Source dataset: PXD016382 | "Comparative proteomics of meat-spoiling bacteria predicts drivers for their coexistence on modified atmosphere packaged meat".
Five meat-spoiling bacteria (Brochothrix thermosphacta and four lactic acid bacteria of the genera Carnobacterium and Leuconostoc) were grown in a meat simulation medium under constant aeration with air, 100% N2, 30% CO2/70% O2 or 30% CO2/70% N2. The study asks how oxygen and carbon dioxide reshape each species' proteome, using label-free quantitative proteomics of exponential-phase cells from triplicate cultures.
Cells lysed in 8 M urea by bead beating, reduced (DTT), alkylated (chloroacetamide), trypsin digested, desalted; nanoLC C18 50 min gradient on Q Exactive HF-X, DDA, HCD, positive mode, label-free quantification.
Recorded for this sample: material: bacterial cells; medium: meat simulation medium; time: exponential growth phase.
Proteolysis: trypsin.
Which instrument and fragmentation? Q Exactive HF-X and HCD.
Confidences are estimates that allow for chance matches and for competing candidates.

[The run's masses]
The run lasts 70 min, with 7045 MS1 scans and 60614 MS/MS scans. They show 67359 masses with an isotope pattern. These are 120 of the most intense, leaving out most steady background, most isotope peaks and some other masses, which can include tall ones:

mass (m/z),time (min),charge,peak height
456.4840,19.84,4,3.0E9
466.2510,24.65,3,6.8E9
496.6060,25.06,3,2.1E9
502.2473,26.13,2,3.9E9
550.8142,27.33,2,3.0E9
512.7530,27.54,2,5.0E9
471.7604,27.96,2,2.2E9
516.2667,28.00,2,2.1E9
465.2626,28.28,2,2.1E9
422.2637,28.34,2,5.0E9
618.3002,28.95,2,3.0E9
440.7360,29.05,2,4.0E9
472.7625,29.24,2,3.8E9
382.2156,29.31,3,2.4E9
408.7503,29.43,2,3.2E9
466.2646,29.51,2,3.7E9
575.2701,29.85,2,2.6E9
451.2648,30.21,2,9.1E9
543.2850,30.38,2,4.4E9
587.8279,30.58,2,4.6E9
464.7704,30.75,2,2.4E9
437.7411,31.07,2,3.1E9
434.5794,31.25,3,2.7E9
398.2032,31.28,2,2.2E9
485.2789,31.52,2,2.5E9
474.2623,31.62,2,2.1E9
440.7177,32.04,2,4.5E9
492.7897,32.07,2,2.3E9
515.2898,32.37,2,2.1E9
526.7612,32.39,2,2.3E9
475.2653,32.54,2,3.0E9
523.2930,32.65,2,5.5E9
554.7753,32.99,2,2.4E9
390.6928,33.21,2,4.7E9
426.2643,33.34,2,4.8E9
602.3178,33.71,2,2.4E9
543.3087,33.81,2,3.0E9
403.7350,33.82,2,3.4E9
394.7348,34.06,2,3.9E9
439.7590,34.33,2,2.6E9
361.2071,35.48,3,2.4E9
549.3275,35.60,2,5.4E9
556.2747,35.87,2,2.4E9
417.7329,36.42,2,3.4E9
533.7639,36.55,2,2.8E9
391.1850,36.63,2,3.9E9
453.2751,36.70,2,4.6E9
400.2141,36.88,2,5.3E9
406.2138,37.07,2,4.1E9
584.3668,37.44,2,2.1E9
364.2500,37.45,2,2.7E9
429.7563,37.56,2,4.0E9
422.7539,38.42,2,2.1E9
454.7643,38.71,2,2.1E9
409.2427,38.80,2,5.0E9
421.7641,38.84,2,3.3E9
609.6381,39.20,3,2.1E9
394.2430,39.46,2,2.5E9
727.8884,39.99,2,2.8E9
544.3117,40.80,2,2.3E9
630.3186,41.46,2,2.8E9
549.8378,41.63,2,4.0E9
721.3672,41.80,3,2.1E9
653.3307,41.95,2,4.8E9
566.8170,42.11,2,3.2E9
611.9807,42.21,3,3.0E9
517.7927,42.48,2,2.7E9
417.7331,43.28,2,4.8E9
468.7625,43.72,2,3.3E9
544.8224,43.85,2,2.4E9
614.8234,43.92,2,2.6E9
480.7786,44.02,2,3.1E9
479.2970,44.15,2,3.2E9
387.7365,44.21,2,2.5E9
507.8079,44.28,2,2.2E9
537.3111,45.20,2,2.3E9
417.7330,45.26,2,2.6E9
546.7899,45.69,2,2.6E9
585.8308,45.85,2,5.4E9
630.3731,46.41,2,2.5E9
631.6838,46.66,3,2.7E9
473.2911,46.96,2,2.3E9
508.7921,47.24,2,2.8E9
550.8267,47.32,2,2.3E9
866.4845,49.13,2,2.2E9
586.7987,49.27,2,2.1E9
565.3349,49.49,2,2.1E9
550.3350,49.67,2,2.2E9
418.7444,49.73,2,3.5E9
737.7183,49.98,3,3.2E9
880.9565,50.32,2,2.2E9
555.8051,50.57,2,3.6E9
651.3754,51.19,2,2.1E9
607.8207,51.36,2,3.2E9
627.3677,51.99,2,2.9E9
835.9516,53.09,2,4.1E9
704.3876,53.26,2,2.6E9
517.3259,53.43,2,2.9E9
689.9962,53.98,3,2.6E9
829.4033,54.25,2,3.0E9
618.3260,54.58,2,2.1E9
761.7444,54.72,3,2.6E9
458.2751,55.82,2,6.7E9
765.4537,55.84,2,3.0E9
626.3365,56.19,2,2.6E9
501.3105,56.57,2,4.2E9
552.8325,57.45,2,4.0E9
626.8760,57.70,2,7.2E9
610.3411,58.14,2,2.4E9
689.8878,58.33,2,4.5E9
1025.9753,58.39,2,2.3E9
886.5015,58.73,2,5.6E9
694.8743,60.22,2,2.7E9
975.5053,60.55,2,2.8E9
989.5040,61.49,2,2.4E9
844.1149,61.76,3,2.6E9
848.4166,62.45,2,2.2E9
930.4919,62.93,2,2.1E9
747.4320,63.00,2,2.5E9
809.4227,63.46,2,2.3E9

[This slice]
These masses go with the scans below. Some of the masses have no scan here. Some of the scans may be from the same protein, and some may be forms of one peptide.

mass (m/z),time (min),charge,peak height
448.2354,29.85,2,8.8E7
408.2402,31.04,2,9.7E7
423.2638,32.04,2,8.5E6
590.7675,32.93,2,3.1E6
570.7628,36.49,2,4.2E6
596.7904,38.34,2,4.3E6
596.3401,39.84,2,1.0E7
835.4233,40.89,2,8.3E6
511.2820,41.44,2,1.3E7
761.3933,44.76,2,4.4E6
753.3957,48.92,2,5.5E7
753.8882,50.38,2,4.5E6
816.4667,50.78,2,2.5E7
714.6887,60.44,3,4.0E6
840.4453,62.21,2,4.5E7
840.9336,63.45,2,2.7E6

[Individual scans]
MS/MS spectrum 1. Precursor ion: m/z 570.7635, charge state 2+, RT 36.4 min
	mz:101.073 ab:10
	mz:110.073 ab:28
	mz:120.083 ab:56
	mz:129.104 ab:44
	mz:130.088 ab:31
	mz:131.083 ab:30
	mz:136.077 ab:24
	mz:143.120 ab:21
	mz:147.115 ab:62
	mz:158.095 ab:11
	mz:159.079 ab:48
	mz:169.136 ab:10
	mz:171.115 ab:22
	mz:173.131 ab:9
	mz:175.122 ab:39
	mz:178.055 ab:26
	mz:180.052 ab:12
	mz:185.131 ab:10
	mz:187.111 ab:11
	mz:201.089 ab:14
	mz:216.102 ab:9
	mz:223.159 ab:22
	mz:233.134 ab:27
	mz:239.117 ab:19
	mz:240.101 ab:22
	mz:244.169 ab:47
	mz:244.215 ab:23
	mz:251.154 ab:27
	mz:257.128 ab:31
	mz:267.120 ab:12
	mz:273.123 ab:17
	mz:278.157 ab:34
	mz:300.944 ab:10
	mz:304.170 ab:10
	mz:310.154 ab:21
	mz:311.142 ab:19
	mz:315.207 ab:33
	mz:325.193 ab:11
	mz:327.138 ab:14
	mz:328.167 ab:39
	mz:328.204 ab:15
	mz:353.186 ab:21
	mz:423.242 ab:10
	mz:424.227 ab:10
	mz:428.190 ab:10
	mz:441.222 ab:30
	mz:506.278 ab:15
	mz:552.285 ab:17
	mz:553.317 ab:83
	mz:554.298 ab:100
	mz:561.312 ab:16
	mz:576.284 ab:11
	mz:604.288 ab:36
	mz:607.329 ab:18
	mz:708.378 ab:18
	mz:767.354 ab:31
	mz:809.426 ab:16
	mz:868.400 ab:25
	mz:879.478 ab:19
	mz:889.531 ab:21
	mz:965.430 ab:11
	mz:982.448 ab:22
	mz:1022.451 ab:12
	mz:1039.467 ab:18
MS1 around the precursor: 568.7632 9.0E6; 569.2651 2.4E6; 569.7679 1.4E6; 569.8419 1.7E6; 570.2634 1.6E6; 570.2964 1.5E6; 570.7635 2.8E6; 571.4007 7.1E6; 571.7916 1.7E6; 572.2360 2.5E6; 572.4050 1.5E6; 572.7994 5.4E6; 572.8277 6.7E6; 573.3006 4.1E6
Candidate: TGNTYYYMK (firm, 99%)
Fragment assignments: 129.10 -> y1-H2O, 130.09 -> y1-NH3, 131.08 -> a2, 136.08 -> Y immonium, 147.12 -> y1, 159.08 -> b2, 273.12 -> b3, 278.16 -> y2, 428.19 -> int. TYY, 441.22 -> y3, 604.29 -> y4, 767.35 -> y5, 868.40 -> y6, 982.45 -> y7, 1022.45 -> y8-NH3, 1039.47 -> y8

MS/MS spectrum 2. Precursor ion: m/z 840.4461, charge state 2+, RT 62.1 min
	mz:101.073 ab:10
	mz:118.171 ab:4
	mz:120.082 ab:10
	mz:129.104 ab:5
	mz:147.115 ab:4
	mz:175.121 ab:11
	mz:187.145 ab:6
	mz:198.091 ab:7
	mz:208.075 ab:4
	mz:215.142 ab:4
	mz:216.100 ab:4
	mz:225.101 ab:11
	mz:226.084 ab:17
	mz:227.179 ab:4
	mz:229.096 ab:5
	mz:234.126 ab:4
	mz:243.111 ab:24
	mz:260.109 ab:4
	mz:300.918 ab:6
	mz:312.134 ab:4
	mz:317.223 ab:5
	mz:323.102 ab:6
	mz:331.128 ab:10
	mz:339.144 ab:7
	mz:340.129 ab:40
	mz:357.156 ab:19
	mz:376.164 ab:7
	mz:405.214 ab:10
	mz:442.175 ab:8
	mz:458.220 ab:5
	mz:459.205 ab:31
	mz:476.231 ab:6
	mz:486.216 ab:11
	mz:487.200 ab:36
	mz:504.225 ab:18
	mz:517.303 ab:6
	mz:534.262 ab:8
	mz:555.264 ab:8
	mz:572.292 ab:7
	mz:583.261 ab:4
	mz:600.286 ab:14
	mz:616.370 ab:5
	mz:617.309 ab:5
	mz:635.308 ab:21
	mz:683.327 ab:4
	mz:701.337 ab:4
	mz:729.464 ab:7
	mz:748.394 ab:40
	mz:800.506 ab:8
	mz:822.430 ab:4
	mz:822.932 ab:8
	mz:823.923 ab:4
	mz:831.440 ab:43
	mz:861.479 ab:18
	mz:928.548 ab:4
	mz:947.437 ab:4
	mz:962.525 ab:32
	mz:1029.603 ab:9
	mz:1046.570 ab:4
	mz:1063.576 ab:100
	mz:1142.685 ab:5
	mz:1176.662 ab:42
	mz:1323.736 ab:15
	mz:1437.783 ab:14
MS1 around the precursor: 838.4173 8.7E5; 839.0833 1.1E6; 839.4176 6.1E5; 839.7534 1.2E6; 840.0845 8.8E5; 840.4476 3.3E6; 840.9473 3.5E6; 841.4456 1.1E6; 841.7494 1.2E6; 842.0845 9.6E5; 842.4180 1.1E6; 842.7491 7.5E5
Candidate: QNNFITTILTETER (firm, 99%)
Fragment assignments: 101.07 -> a1, 120.08 -> F immonium, 175.12 -> y1, 187.15 -> int. IT-CO, 215.14 -> int. IT, 225.10 -> b2-H2O, 226.08 -> b2-NH3, 227.18 -> int. IL, 229.10 -> int. NN, 243.11 -> b2, 339.14 -> b3-H2O, 340.13 -> b3-NH3, 357.16 -> b3, 376.16 -> int. NNF, 405.21 -> y3, 476.23 -> a4, 486.22 -> b4-H2O, 487.20 -> b4-NH3, 504.23 -> b4, 534.26 -> y4, 600.29 -> b5-NH3, 617.31 -> b5, 635.31 -> y5, 701.34 -> b6-NH3, 748.39 -> y6, 831.44 -> precursor-H2O^2+, 861.48 -> y7, 962.53 -> y8, 1063.58 -> y9, 1176.66 -> y10, 1323.74 -> y11, 1437.78 -> y12

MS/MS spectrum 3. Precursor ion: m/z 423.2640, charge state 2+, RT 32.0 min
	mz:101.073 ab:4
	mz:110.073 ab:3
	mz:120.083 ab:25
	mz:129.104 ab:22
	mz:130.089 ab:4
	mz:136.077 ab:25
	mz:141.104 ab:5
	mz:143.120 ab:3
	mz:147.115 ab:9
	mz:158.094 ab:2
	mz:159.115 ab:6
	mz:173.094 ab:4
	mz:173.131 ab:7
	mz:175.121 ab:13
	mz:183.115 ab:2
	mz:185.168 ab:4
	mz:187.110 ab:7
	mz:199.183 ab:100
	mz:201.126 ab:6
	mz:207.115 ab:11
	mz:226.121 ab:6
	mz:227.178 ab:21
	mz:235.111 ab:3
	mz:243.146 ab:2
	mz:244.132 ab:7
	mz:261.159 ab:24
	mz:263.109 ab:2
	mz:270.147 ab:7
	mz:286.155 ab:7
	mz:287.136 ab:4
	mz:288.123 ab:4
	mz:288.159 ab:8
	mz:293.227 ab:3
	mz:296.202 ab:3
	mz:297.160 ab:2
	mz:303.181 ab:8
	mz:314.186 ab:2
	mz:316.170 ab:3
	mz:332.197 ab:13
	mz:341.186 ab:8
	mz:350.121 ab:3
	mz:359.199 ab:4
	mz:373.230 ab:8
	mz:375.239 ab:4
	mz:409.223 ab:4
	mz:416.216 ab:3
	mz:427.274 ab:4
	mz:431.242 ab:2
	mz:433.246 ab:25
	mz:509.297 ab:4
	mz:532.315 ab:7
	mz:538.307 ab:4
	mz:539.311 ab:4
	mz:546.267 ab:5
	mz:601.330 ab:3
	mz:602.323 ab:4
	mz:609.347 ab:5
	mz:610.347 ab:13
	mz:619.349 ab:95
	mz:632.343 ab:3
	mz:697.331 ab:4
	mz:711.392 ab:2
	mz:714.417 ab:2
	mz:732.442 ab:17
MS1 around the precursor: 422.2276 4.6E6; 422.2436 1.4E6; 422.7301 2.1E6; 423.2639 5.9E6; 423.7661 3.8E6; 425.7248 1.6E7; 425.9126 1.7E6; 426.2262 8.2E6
Candidate: IISVTANK (firm, 99%)
Fragment assignments: 129.10 -> y1-H2O, 130.09 -> y1-NH3, 147.12 -> y1, 159.12 -> int. SV-CO, 173.09 -> int. TA, 173.13 -> int. IS-CO, 183.12 -> int. IS-H2O, 187.11 -> int. SV, 199.18 -> a2, 201.13 -> int. IS, 227.18 -> b2, 243.15 -> y2-H2O, 244.13 -> y2-NH3, 261.16 -> y2, 270.15 -> int. SVT-H2O, 287.14 -> int. TAN, 288.16 -> int. SVT, 296.20 -> b3-H2O, 332.20 -> y3, 359.20 -> int. SVTA, 416.22 -> y4-NH3, 433.25 -> y4, 532.32 -> y5, 602.32 -> y6-NH3, 619.35 -> y6, 714.42 -> y7-H2O
Further peaks fit a co-eluting peptide: KGAGIQATYTVR/3 at m/z 422.24, with 175.12 -> y1, 314.19 -> b4, 375.24 -> y3, 427.27 -> b5, 538.31 -> y4

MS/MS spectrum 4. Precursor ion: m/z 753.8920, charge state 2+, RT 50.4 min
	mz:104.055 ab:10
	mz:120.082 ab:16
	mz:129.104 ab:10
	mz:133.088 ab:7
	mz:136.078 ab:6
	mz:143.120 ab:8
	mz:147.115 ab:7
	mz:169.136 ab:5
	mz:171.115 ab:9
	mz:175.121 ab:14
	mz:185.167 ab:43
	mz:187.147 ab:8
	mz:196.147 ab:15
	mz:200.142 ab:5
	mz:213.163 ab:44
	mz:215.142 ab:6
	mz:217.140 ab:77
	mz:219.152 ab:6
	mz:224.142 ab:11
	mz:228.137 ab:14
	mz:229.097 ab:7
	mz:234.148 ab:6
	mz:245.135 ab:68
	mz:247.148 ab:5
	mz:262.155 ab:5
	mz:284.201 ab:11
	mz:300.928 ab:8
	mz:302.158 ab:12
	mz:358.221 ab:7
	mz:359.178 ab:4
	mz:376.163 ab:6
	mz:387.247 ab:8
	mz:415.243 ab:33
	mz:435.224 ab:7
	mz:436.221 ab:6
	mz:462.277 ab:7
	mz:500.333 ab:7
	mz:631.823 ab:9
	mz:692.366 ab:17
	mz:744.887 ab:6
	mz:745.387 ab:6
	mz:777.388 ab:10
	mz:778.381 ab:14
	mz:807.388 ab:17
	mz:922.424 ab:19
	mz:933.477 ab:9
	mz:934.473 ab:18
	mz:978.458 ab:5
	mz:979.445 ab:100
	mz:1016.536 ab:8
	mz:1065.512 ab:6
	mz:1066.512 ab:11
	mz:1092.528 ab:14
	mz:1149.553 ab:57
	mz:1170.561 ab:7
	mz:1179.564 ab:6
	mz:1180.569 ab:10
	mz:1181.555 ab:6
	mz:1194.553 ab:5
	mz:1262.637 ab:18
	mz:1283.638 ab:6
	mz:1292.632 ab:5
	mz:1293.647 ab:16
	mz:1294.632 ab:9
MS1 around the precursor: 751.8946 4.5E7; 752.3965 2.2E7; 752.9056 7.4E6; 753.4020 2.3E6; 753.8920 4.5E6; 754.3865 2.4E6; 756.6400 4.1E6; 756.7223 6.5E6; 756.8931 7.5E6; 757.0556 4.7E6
Candidate: MIIGIGN(+0.98)DTESISR (firm, 99%)
Fragment assignments: 104.06 -> M immonium, 143.12 -> int. IG-CO, 171.12 -> int. IG, 175.12 -> y1, 217.14 -> a2, 228.14 -> int. GIG, 245.14 -> b2, 262.16 -> y2, 284.20 -> int. IIG, 358.22 -> b3, 387.25 -> a4, 415.24 -> b4, 462.28 -> y4, 631.82 -> y12^2+, 692.37 -> y6, 744.89 -> precursor-H2O^2+, 745.39 -> precursor-H2O^2+ isotope, 807.39 -> y7, 922.42 -> y8, 979.45 -> y9, 1092.53 -> y10, 1149.55 -> y11, 1262.64 -> y12

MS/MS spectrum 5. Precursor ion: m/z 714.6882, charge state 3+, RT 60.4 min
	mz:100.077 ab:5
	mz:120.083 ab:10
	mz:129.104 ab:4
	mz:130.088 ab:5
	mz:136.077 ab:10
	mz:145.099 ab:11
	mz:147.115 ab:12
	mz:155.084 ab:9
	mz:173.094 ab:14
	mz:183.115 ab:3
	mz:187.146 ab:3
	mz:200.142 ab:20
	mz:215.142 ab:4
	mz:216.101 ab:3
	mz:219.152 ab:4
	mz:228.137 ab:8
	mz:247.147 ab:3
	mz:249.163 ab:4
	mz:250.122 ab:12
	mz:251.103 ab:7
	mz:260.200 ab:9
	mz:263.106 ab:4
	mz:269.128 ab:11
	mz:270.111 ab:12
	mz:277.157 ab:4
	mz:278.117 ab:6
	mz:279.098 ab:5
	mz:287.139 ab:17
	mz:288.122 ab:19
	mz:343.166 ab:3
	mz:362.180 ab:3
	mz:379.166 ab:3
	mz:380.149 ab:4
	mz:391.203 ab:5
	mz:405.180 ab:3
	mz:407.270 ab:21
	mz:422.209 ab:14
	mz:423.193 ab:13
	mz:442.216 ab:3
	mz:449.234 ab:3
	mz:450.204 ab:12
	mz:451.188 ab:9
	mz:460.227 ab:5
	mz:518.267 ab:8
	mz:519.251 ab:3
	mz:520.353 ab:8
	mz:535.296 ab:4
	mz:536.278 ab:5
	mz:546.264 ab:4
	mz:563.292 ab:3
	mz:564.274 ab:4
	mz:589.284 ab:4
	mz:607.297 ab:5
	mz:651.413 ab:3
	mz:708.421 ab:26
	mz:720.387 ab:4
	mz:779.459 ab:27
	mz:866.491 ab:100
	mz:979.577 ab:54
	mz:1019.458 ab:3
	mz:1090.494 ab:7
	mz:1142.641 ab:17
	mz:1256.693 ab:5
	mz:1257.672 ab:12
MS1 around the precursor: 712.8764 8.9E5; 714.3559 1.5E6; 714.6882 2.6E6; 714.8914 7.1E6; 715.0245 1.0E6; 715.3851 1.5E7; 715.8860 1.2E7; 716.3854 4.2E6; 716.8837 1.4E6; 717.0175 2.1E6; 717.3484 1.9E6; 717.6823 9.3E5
Candidate: NLDFVFTTLADDDYINHK with an M+1 precursor (fair, 70%)
Fragment assignments: 120.08 -> F immonium, 129.10 -> y1-H2O, 130.09 -> y1-NH3, 136.08 -> Y immonium, 147.12 -> y1, 200.14 -> a2, 228.14 -> b2, 343.17 -> b3, 1019.46 -> y8, 1090.49 -> y9

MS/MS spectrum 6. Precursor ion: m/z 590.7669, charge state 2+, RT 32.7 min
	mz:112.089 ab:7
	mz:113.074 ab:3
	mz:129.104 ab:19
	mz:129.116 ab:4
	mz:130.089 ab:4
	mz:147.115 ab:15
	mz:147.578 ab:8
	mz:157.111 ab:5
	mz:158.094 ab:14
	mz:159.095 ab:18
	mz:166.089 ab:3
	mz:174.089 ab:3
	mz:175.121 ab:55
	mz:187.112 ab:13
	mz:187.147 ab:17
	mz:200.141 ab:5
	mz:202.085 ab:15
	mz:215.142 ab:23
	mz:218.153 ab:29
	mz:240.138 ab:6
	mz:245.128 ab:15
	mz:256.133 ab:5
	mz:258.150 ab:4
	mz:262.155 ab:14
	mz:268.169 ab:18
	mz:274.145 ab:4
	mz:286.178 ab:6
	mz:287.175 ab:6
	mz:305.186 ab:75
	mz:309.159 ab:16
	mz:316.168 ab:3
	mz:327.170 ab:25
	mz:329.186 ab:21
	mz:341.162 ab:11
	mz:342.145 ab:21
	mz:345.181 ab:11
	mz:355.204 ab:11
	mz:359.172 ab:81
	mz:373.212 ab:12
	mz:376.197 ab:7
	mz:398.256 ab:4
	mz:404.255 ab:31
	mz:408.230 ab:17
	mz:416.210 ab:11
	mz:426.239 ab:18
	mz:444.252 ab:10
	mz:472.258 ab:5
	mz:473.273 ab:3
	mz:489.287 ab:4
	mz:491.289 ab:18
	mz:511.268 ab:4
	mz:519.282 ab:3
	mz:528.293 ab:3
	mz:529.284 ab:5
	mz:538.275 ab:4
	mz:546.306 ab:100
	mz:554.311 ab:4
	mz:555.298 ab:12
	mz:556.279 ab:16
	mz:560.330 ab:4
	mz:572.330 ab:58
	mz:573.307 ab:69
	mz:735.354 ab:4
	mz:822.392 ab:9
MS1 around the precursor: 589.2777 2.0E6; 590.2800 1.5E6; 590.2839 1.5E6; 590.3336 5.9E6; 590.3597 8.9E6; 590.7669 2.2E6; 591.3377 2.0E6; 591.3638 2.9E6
Candidate: DGWSSEN(+0.98)GVTK (fair, 65%)
Fragment assignments: 129.10 -> y1-H2O, 130.09 -> y1-NH3, 147.12 -> y1, 159.10 -> W immonium, 404.26 -> y4, 519.28 -> y5, 735.35 -> y7, 822.39 -> y8

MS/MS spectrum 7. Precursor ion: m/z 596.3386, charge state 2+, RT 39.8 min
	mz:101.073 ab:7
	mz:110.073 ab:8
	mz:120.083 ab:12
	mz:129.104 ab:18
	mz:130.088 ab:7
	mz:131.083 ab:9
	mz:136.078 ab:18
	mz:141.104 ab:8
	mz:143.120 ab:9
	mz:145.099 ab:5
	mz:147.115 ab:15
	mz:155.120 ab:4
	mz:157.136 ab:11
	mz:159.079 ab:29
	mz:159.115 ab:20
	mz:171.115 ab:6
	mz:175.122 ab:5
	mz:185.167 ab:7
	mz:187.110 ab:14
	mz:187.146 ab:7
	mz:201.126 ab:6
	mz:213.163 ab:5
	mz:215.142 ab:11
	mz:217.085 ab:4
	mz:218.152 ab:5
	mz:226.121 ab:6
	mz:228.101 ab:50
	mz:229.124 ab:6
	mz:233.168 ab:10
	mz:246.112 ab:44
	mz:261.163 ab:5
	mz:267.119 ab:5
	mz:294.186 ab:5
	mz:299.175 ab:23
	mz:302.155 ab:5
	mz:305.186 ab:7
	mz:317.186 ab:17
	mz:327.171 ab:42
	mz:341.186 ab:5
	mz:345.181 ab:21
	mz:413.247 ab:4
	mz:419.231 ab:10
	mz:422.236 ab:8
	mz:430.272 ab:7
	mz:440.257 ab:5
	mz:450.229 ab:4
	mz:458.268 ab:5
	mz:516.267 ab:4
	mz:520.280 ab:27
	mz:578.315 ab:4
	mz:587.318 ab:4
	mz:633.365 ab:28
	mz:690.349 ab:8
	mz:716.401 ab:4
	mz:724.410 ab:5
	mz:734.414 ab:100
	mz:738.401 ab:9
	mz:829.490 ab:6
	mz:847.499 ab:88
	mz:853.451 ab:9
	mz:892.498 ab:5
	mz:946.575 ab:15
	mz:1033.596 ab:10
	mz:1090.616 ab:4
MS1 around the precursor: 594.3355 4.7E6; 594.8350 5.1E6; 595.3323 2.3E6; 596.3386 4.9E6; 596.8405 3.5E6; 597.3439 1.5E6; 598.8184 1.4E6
Candidate: TGSVITLTNSAK (firm, 99%)
Fragment assignments: 129.10 -> y1-H2O, 130.09 -> y1-NH3, 131.08 -> a2, 147.12 -> y1, 159.08 -> b2, 159.12 -> int. SV-CO, 185.17 -> int. VI-CO, 187.11 -> int. SV, 187.15 -> int. IT-CO, 201.13 -> y2-NH3, 213.16 -> int. VI, 215.14 -> int. IT, 218.15 -> y2, 228.10 -> b3-H2O, 246.11 -> b3, 305.19 -> y3, 317.19 -> y6^2+, 327.17 -> b4-H2O, 345.18 -> b4, 419.23 -> y4, 430.27 -> a5, 440.26 -> b5-H2O, 458.27 -> b5, 520.28 -> y5, 633.37 -> y6, 716.40 -> y7-H2O, 734.41 -> y7, 829.49 -> y8-H2O, 847.50 -> y8, 946.58 -> y9, 1033.60 -> y10, 1090.62 -> y11

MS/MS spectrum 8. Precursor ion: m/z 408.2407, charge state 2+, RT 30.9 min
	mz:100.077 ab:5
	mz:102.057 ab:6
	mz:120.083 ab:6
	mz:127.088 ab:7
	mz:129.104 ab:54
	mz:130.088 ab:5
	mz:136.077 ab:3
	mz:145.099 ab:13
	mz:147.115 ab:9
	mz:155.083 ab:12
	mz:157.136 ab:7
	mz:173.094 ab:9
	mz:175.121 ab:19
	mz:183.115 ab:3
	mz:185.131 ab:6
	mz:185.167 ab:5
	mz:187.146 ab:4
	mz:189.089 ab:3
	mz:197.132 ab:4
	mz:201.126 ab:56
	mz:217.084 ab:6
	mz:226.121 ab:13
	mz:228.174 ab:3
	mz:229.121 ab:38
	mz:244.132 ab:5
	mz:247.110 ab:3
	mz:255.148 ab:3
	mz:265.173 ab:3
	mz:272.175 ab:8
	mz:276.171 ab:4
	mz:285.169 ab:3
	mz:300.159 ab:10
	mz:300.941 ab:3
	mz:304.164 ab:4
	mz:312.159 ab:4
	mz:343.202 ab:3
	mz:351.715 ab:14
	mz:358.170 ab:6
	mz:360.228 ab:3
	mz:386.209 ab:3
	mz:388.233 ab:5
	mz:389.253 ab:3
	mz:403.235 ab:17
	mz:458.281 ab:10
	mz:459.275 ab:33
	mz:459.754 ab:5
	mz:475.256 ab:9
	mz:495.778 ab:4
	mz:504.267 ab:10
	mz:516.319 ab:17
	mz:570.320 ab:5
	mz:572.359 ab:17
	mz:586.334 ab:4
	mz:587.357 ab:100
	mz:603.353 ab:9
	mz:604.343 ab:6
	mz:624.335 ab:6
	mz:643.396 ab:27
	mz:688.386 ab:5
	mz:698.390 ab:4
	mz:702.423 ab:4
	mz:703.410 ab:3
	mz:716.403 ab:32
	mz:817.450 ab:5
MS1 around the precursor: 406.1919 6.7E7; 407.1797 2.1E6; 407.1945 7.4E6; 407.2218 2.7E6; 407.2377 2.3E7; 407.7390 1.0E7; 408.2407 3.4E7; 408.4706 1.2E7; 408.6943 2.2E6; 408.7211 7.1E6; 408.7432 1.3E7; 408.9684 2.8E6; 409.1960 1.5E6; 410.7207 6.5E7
Candidate: VEAIVER (firm, 99%)
Fragment assignments: 102.06 -> E immonium, 157.14 -> int. AI-CO, 175.12 -> y1, 185.13 -> int. AI, 201.13 -> a2, 229.12 -> b2, 300.16 -> b3, 304.16 -> y2, 386.21 -> y3-NH3, 403.24 -> y3, 516.32 -> y4, 587.36 -> y5, 698.39 -> y6-H2O, 716.40 -> y6

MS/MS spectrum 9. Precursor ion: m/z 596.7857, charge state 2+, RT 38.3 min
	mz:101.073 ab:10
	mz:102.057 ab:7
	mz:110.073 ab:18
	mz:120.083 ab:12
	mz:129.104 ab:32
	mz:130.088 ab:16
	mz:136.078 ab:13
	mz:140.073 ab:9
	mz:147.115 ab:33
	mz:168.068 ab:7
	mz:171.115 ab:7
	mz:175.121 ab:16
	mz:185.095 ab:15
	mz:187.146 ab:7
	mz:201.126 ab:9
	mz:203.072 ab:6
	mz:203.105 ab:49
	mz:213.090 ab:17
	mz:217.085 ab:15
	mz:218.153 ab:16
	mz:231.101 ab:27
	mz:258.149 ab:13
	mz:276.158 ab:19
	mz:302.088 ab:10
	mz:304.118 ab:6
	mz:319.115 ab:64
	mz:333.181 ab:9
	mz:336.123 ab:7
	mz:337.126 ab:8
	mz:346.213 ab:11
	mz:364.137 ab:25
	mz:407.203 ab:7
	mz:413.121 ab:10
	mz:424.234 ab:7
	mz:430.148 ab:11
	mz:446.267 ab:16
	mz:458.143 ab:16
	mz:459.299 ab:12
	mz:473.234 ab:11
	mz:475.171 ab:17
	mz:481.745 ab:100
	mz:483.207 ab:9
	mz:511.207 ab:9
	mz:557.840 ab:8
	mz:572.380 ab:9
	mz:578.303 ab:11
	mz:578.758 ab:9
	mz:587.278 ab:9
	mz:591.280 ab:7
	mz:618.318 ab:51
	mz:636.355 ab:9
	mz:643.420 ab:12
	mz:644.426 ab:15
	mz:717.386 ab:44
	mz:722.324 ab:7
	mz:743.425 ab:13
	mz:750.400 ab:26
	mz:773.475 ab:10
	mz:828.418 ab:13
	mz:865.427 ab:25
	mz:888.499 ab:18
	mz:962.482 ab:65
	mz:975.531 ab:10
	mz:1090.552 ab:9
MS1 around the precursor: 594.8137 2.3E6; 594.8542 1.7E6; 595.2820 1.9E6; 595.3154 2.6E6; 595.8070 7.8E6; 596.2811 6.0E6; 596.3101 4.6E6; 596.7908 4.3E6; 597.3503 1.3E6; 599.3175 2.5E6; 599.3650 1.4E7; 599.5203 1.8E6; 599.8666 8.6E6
Candidate: TEPDNSNFLR (good, 90%)
Fragment assignments: 102.06 -> E immonium, 120.08 -> F immonium, 175.12 -> y1, 203.11 -> a2, 213.09 -> b2-H2O, 231.10 -> b2, 473.23 -> y8-NH3^2+, 481.75 -> y8^2+, 636.36 -> y5, 750.40 -> y6, 865.43 -> y7, 962.48 -> y8

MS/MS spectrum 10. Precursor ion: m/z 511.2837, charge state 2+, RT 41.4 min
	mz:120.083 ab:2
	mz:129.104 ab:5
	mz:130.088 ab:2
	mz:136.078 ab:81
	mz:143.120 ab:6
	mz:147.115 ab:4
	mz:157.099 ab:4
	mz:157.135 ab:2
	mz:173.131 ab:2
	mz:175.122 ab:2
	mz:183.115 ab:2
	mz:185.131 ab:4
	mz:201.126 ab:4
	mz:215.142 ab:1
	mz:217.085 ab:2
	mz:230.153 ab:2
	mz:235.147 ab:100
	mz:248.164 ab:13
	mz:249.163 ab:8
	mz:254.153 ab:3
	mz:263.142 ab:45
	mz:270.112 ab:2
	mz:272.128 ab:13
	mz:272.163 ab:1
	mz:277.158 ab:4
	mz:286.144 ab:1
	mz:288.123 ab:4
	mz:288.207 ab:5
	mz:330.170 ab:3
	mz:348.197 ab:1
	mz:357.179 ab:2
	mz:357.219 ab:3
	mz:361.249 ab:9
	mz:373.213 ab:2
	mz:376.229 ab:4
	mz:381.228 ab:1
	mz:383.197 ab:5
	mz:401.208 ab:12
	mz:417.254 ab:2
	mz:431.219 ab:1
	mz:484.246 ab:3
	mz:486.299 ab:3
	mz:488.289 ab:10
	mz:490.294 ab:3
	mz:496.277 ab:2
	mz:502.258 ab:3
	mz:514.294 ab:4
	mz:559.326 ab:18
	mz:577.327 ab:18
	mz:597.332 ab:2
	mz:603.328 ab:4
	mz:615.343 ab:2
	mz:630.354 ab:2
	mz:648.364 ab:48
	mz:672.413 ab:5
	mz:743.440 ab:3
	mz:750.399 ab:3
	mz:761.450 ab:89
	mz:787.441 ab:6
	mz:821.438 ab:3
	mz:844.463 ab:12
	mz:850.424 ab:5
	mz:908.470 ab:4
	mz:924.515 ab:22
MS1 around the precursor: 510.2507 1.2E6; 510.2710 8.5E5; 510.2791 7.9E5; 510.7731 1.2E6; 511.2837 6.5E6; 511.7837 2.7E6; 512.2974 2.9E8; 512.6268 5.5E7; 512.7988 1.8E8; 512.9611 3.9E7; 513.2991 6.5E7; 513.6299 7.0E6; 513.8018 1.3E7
Candidate: ISAFSINNR (good, 90%)
Fragment assignments: 120.08 -> F immonium, 173.13 -> a2, 175.12 -> y1, 183.12 -> b2-H2O, 201.13 -> b2, 254.15 -> b3-H2O, 272.16 -> b3, 603.33 -> y5, 750.40 -> y6, 821.44 -> y7, 908.47 -> y8

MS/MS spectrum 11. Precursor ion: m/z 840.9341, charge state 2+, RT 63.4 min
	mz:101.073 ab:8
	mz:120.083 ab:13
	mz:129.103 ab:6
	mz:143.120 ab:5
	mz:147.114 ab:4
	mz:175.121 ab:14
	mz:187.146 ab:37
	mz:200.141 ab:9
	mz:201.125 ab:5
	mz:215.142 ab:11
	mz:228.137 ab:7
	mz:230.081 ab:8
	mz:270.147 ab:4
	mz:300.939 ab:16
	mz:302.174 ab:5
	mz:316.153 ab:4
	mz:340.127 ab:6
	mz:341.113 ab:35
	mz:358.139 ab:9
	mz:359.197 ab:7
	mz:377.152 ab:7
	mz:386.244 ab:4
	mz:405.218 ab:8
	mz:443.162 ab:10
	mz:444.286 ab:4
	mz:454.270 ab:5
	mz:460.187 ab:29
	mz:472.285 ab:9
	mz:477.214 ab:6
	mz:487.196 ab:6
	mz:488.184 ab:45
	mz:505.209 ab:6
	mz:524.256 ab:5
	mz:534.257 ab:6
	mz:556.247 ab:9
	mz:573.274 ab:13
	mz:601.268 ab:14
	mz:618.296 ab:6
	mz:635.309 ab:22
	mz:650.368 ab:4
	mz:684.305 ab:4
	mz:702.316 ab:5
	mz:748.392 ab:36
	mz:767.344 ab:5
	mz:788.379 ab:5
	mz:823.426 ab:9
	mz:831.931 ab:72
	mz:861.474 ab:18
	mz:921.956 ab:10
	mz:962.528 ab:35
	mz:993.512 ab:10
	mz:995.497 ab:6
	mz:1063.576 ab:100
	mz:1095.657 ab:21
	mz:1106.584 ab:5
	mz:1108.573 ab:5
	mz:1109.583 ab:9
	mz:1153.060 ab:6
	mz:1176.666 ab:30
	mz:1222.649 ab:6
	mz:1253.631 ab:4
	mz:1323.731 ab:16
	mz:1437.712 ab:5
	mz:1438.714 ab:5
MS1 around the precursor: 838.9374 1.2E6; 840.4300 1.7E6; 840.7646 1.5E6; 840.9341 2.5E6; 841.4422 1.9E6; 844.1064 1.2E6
Relative to scan 2, this peptide measures about 0.98 Da heavier. Recurring here: that scan's y4, y5, y6, y7, y8, y9, y10 and y11. Moved by the same mass: scan 2's b3 to 358.14, b4 to 505.21, b5 to 618.30.
Candidate: QN(+0.98)NFITTILTETER (fair, 75%); QNN(+0.98)FITTILTETER (speculative, 25%)
The doubt is over which residue is modified.
Fragment assignments (first sequence): 101.07 -> a1, 120.08 -> F immonium, 175.12 -> y1, 187.15 -> int. IT-CO, 215.14 -> int. IT, 230.08 -> int. N(+0.98)N, 340.13 -> b3-H2O, 341.11 -> b3-NH3, 358.14 -> b3, 377.15 -> int. N(+0.98)NF, 405.22 -> y3, 477.21 -> a4, 487.20 -> b4-H2O, 488.18 -> b4-NH3, 505.21 -> b4, 534.26 -> y4, 601.27 -> b5-NH3, 618.30 -> b5, 635.31 -> y5, 702.32 -> b6-NH3, 748.39 -> y6, 831.93 -> precursor-H2O^2+, 861.47 -> y7, 962.53 -> y8, 1063.58 -> y9, 1176.67 -> y10, 1323.73 -> y11

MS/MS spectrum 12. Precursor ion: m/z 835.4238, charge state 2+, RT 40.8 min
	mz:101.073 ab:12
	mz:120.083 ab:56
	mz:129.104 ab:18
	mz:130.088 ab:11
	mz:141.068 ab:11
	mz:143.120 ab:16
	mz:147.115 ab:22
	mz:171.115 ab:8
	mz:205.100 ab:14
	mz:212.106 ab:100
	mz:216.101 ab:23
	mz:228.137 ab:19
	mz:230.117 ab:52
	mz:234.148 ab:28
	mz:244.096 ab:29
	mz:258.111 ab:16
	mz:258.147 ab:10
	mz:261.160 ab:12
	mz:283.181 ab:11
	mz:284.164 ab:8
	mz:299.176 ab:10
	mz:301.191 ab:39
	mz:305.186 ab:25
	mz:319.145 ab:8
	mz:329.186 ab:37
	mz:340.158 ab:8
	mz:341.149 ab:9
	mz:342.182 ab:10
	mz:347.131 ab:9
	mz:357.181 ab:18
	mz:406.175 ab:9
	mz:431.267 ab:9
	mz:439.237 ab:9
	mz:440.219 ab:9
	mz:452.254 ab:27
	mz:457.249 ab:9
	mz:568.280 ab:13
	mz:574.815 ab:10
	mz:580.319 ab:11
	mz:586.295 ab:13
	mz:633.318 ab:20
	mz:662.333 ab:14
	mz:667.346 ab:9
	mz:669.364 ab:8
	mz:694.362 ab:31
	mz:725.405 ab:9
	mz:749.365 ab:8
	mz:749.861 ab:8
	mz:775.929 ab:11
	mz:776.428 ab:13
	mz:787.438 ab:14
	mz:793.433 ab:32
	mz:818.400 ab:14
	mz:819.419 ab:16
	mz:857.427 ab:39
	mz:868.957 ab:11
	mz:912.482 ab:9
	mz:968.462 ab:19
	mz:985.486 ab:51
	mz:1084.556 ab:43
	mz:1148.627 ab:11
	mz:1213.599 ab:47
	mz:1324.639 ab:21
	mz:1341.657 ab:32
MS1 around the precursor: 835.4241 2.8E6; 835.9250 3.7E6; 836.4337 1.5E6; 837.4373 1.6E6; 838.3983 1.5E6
Candidate: GTAVQEVQYNQFASK (firm, 99%)
Fragment assignments: 101.07 -> Q immonium, 120.08 -> F immonium, 129.10 -> y1-H2O, 130.09 -> y1-NH3, 141.07 -> b2-H2O, 143.12 -> int. AV-CO, 147.12 -> y1, 171.12 -> int. AV, 212.11 -> b3-H2O, 228.14 -> int. VQ, 230.12 -> b3, 234.15 -> y2, 258.11 -> int. QE, 299.18 -> int. AVQ, 301.19 -> a4, 305.19 -> y3, 329.19 -> b4, 357.18 -> int. VQE, 406.18 -> int. QYN, 439.24 -> b5-H2O, 440.22 -> b5-NH3, 452.25 -> y4, 457.25 -> b5, 568.28 -> b6-H2O, 580.32 -> y5, 586.30 -> b6, 662.33 -> y11-H2O^2+, 667.35 -> b7-H2O, 694.36 -> y6, 857.43 -> y7, 968.46 -> y8-NH3, 985.49 -> y8, 1084.56 -> y9, 1213.60 -> y10, 1324.64 -> y11-NH3, 1341.66 -> y11

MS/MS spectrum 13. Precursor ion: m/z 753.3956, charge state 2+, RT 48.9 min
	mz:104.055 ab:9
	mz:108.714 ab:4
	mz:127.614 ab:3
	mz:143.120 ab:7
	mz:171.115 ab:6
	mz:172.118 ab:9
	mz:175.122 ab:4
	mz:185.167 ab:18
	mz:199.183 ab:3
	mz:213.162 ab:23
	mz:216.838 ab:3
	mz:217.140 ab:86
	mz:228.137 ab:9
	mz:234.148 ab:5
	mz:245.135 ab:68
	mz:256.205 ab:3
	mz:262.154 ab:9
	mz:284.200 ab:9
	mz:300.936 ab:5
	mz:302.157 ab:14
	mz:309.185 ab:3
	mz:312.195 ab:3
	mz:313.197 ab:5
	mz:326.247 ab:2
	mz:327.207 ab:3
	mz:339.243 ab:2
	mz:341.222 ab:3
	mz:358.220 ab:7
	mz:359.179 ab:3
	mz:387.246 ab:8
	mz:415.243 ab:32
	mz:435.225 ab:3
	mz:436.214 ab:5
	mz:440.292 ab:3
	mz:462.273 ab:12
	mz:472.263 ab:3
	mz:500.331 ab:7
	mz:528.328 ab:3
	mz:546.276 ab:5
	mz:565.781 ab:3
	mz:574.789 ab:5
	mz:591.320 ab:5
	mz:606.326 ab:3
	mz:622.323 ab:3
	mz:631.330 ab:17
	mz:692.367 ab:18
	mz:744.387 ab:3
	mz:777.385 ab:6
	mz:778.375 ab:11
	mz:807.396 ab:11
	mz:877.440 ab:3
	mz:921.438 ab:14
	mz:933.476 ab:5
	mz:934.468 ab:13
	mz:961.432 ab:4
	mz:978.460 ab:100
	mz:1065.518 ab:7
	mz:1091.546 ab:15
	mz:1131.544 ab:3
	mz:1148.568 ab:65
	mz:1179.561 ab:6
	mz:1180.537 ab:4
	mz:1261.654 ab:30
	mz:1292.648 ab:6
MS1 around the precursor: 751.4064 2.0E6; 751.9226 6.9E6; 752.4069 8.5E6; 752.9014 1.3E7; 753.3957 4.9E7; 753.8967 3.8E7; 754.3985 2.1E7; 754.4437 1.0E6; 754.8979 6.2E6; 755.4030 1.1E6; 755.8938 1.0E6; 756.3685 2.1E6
Relative to scan 4, the neutral mass is about 0.99 Da lighter. Shared peaks include scan 4's b2, b3, b4, y1, y2, y4, y6 and y7. Shifted by that mass: that scan's y8 to 921.44, y9 to 978.46, y10 to 1091.55, y11 to 1148.57, y12 to 1261.65.
Candidate: MIIGIGNDTESISR (firm, 99%)
Fragment assignments: 104.06 -> M immonium, 143.12 -> int. IG-CO, 171.12 -> int. IG, 175.12 -> y1, 217.14 -> a2, 228.14 -> int. GIG, 245.14 -> b2, 262.15 -> y2, 284.20 -> int. IIG, 341.22 -> int. IGIG, 358.22 -> b3, 387.25 -> a4, 415.24 -> b4, 462.27 -> y4, 500.33 -> a5, 528.33 -> b5, 546.28 -> y10^2+, 565.78 -> y11-H2O^2+, 574.79 -> y11^2+, 591.32 -> y5, 622.32 -> y12-H2O^2+, 631.33 -> y12^2+, 692.37 -> y6, 744.39 -> precursor-H2O^2+, 807.40 -> y7, 921.44 -> y8, 961.43 -> y9-NH3, 978.46 -> y9, 1091.55 -> y10, 1131.54 -> b11, 1148.57 -> y11, 1261.65 -> y12
Further peaks fit a co-eluting peptide: IVLNMGVGDAVSNSK/2 at m/z 752.41, with 213.16 -> b2, 234.15 -> y2, 326.25 -> b3, 435.23 -> y4, 440.29 -> b4, 777.39 -> y8, 933.48 -> y10

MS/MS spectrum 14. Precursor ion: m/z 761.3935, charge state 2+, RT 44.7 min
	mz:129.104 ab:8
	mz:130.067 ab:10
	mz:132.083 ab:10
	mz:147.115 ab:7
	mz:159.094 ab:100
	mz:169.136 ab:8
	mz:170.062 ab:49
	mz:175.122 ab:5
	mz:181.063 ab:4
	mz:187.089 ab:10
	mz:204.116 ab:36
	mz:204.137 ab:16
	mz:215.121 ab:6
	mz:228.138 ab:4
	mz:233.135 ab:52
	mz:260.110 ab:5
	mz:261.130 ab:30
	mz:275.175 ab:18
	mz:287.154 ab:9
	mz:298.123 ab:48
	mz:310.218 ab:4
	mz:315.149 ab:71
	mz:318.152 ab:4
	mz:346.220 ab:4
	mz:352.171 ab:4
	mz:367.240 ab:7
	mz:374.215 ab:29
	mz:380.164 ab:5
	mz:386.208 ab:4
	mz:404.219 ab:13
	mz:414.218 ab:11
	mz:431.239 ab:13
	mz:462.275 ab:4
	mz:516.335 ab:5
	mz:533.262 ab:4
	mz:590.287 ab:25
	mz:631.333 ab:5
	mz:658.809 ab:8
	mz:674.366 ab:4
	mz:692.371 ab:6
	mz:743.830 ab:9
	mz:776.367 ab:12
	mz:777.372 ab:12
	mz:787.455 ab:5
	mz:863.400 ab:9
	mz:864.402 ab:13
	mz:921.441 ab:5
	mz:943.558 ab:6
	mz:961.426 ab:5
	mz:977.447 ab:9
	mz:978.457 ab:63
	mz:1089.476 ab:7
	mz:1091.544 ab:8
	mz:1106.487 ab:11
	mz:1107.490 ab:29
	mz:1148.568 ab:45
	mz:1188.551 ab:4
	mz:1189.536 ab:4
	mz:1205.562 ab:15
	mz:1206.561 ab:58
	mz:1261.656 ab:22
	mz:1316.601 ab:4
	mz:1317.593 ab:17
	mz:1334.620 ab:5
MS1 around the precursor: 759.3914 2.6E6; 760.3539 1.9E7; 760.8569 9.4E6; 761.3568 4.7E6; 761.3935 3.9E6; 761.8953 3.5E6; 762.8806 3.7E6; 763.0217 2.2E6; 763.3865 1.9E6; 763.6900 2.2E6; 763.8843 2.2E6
Compared with scan 13, this peptide measures about 16.00 Da heavier. Recurring here: scan 13's y4, y6, y8, y9, y10, y11, y12 and y12^2+. Moved by the same mass: scan 13's b2 to 261.13, b3 to 374.22, b4 to 431.24.
Candidate: M(+15.99)IIGIGNDTESISR (firm, 99%)
Fragment assignments: 175.12 -> y1, 228.14 -> int. GIG, 233.14 -> a2, 261.13 -> b2, 310.22 -> b3-CH4SO, 346.22 -> a3, 367.24 -> b4-CH4SO, 374.22 -> b3, 431.24 -> b4, 462.28 -> y4, 631.33 -> y12^2+, 692.37 -> y6, 921.44 -> y8, 961.43 -> y9-NH3, 978.46 -> y9, 1091.54 -> y10, 1148.57 -> y11, 1261.66 -> y12
Further peaks fit a co-eluting peptide: WQVENSWGEEAGK/2 at m/z 760.35, with 147.12 -> y1, 204.14 -> y2, 275.18 -> y3, 315.15 -> b2, 404.22 -> y4, 414.22 -> b3, 533.26 -> y5, 590.29 -> y6, 776.37 -> y7, 863.40 -> y8, 977.45 -> y9, 1106.49 -> y10, 1205.56 -> y11

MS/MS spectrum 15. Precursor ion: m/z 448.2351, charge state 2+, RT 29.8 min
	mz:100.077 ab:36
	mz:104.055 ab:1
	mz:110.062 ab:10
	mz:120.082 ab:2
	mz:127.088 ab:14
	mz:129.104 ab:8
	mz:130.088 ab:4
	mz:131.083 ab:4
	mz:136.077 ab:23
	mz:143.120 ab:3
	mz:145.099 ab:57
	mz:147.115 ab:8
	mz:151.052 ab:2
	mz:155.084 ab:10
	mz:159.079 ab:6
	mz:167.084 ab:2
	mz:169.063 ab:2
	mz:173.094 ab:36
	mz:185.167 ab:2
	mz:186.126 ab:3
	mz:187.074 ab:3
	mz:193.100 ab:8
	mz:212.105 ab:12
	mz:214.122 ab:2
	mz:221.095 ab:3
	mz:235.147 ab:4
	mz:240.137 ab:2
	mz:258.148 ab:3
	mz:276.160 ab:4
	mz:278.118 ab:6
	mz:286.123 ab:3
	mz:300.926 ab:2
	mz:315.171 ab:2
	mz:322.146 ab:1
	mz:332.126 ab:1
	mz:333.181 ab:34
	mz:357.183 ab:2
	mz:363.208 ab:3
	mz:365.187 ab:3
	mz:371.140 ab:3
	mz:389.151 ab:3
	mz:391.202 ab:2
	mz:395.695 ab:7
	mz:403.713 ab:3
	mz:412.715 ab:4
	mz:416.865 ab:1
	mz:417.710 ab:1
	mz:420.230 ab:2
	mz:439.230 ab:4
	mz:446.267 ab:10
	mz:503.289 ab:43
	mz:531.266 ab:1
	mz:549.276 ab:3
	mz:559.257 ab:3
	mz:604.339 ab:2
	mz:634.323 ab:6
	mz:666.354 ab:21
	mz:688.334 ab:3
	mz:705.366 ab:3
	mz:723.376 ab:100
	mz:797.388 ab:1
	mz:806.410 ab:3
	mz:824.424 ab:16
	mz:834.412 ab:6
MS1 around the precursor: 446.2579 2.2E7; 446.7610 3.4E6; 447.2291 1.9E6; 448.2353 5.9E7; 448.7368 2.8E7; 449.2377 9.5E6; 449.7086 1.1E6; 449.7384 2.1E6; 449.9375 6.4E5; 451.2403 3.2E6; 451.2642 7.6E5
Candidate: ATGYGIGEK (firm, 99%)
Fragment assignments: 129.10 -> y1-H2O, 130.09 -> y1-NH3, 131.08 -> int. TG-CO, 136.08 -> Y immonium, 145.10 -> a2, 147.12 -> y1, 155.08 -> b2-H2O, 159.08 -> int. TG, 169.06 -> int. GE-H2O, 173.09 -> b2, 187.07 -> int. GE, 193.10 -> int. GY-CO, 212.11 -> b3-H2O, 221.10 -> int. GY, 258.15 -> y2-H2O, 276.16 -> y2, 278.12 -> int. GYG, 315.17 -> y3-H2O, 322.15 -> int. TGY, 333.18 -> y3, 357.18 -> int. GIGE, 391.20 -> int. GYGI, 403.71 -> y8-H2O^2+, 412.72 -> y8^2+, 439.23 -> precursor-H2O^2+, 446.27 -> y4, 503.29 -> y5, 666.35 -> y6, 705.37 -> y7-H2O, 723.38 -> y7, 806.41 -> y8-H2O, 824.42 -> y8

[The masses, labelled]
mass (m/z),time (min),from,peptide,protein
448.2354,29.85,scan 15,ATGYGIGEK,acpS
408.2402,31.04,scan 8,VEAIVER,acpS
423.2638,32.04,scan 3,IISVTANK,Lysin (A0ABM9UYV9)
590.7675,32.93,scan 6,DGWSSEN(+0.98)GVTK (uncertain),"Lysin (A0ABM9UYV9), if the peptide is right"
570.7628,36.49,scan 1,TGNTYYYMK,Lysin (A0ABM9UYV9)
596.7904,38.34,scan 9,TEPDNSNFLR,NUDIX hydrolase (A0A9Q3SXZ7)
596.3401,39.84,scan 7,TGSVITLTNSAK,Lysin (A0ABM9UYV9)
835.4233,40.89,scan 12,GTAVQEVQYNQFASK,Lysin (A0ABM9UYV9)
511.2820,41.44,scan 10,ISAFSINNR,Lysin (A0ABM9UYV9)
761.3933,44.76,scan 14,M(+15.99)IIGIGNDTESISR,acpS
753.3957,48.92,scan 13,MIIGIGNDTESISR,acpS
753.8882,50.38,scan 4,MIIGIGN(+0.98)DTESISR,acpS
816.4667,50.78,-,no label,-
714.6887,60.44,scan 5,NLDFVFTTLADDDYINHK with an M+1 precursor (uncertain),"NUDIX hydrolase (A0A9Q3SXZ7), if the peptide is right"
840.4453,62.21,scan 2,QNNFITTILTETER,acpS
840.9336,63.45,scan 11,QN(+0.98)NFITTILTETER (site uncertain),acpS

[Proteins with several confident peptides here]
- Scans 1, 3, 7, 10 and 12: 5 peptides of Lysin (C122C_1917, A0ABM9UYV9). These scans cover residues 92-103, 159-167, 551-559, 651-658 and 816-830 of its 843 residues. Scan 6 may belong here too.
- Scans 2, 4, 8, 11, 13, 14 and 15: 4 peptides of Holo-[acyl-carrier-protein] synthase (acpS, A0A9Q3SX91). These scans cover residues 1-35 and 63-71 of its 135 residues.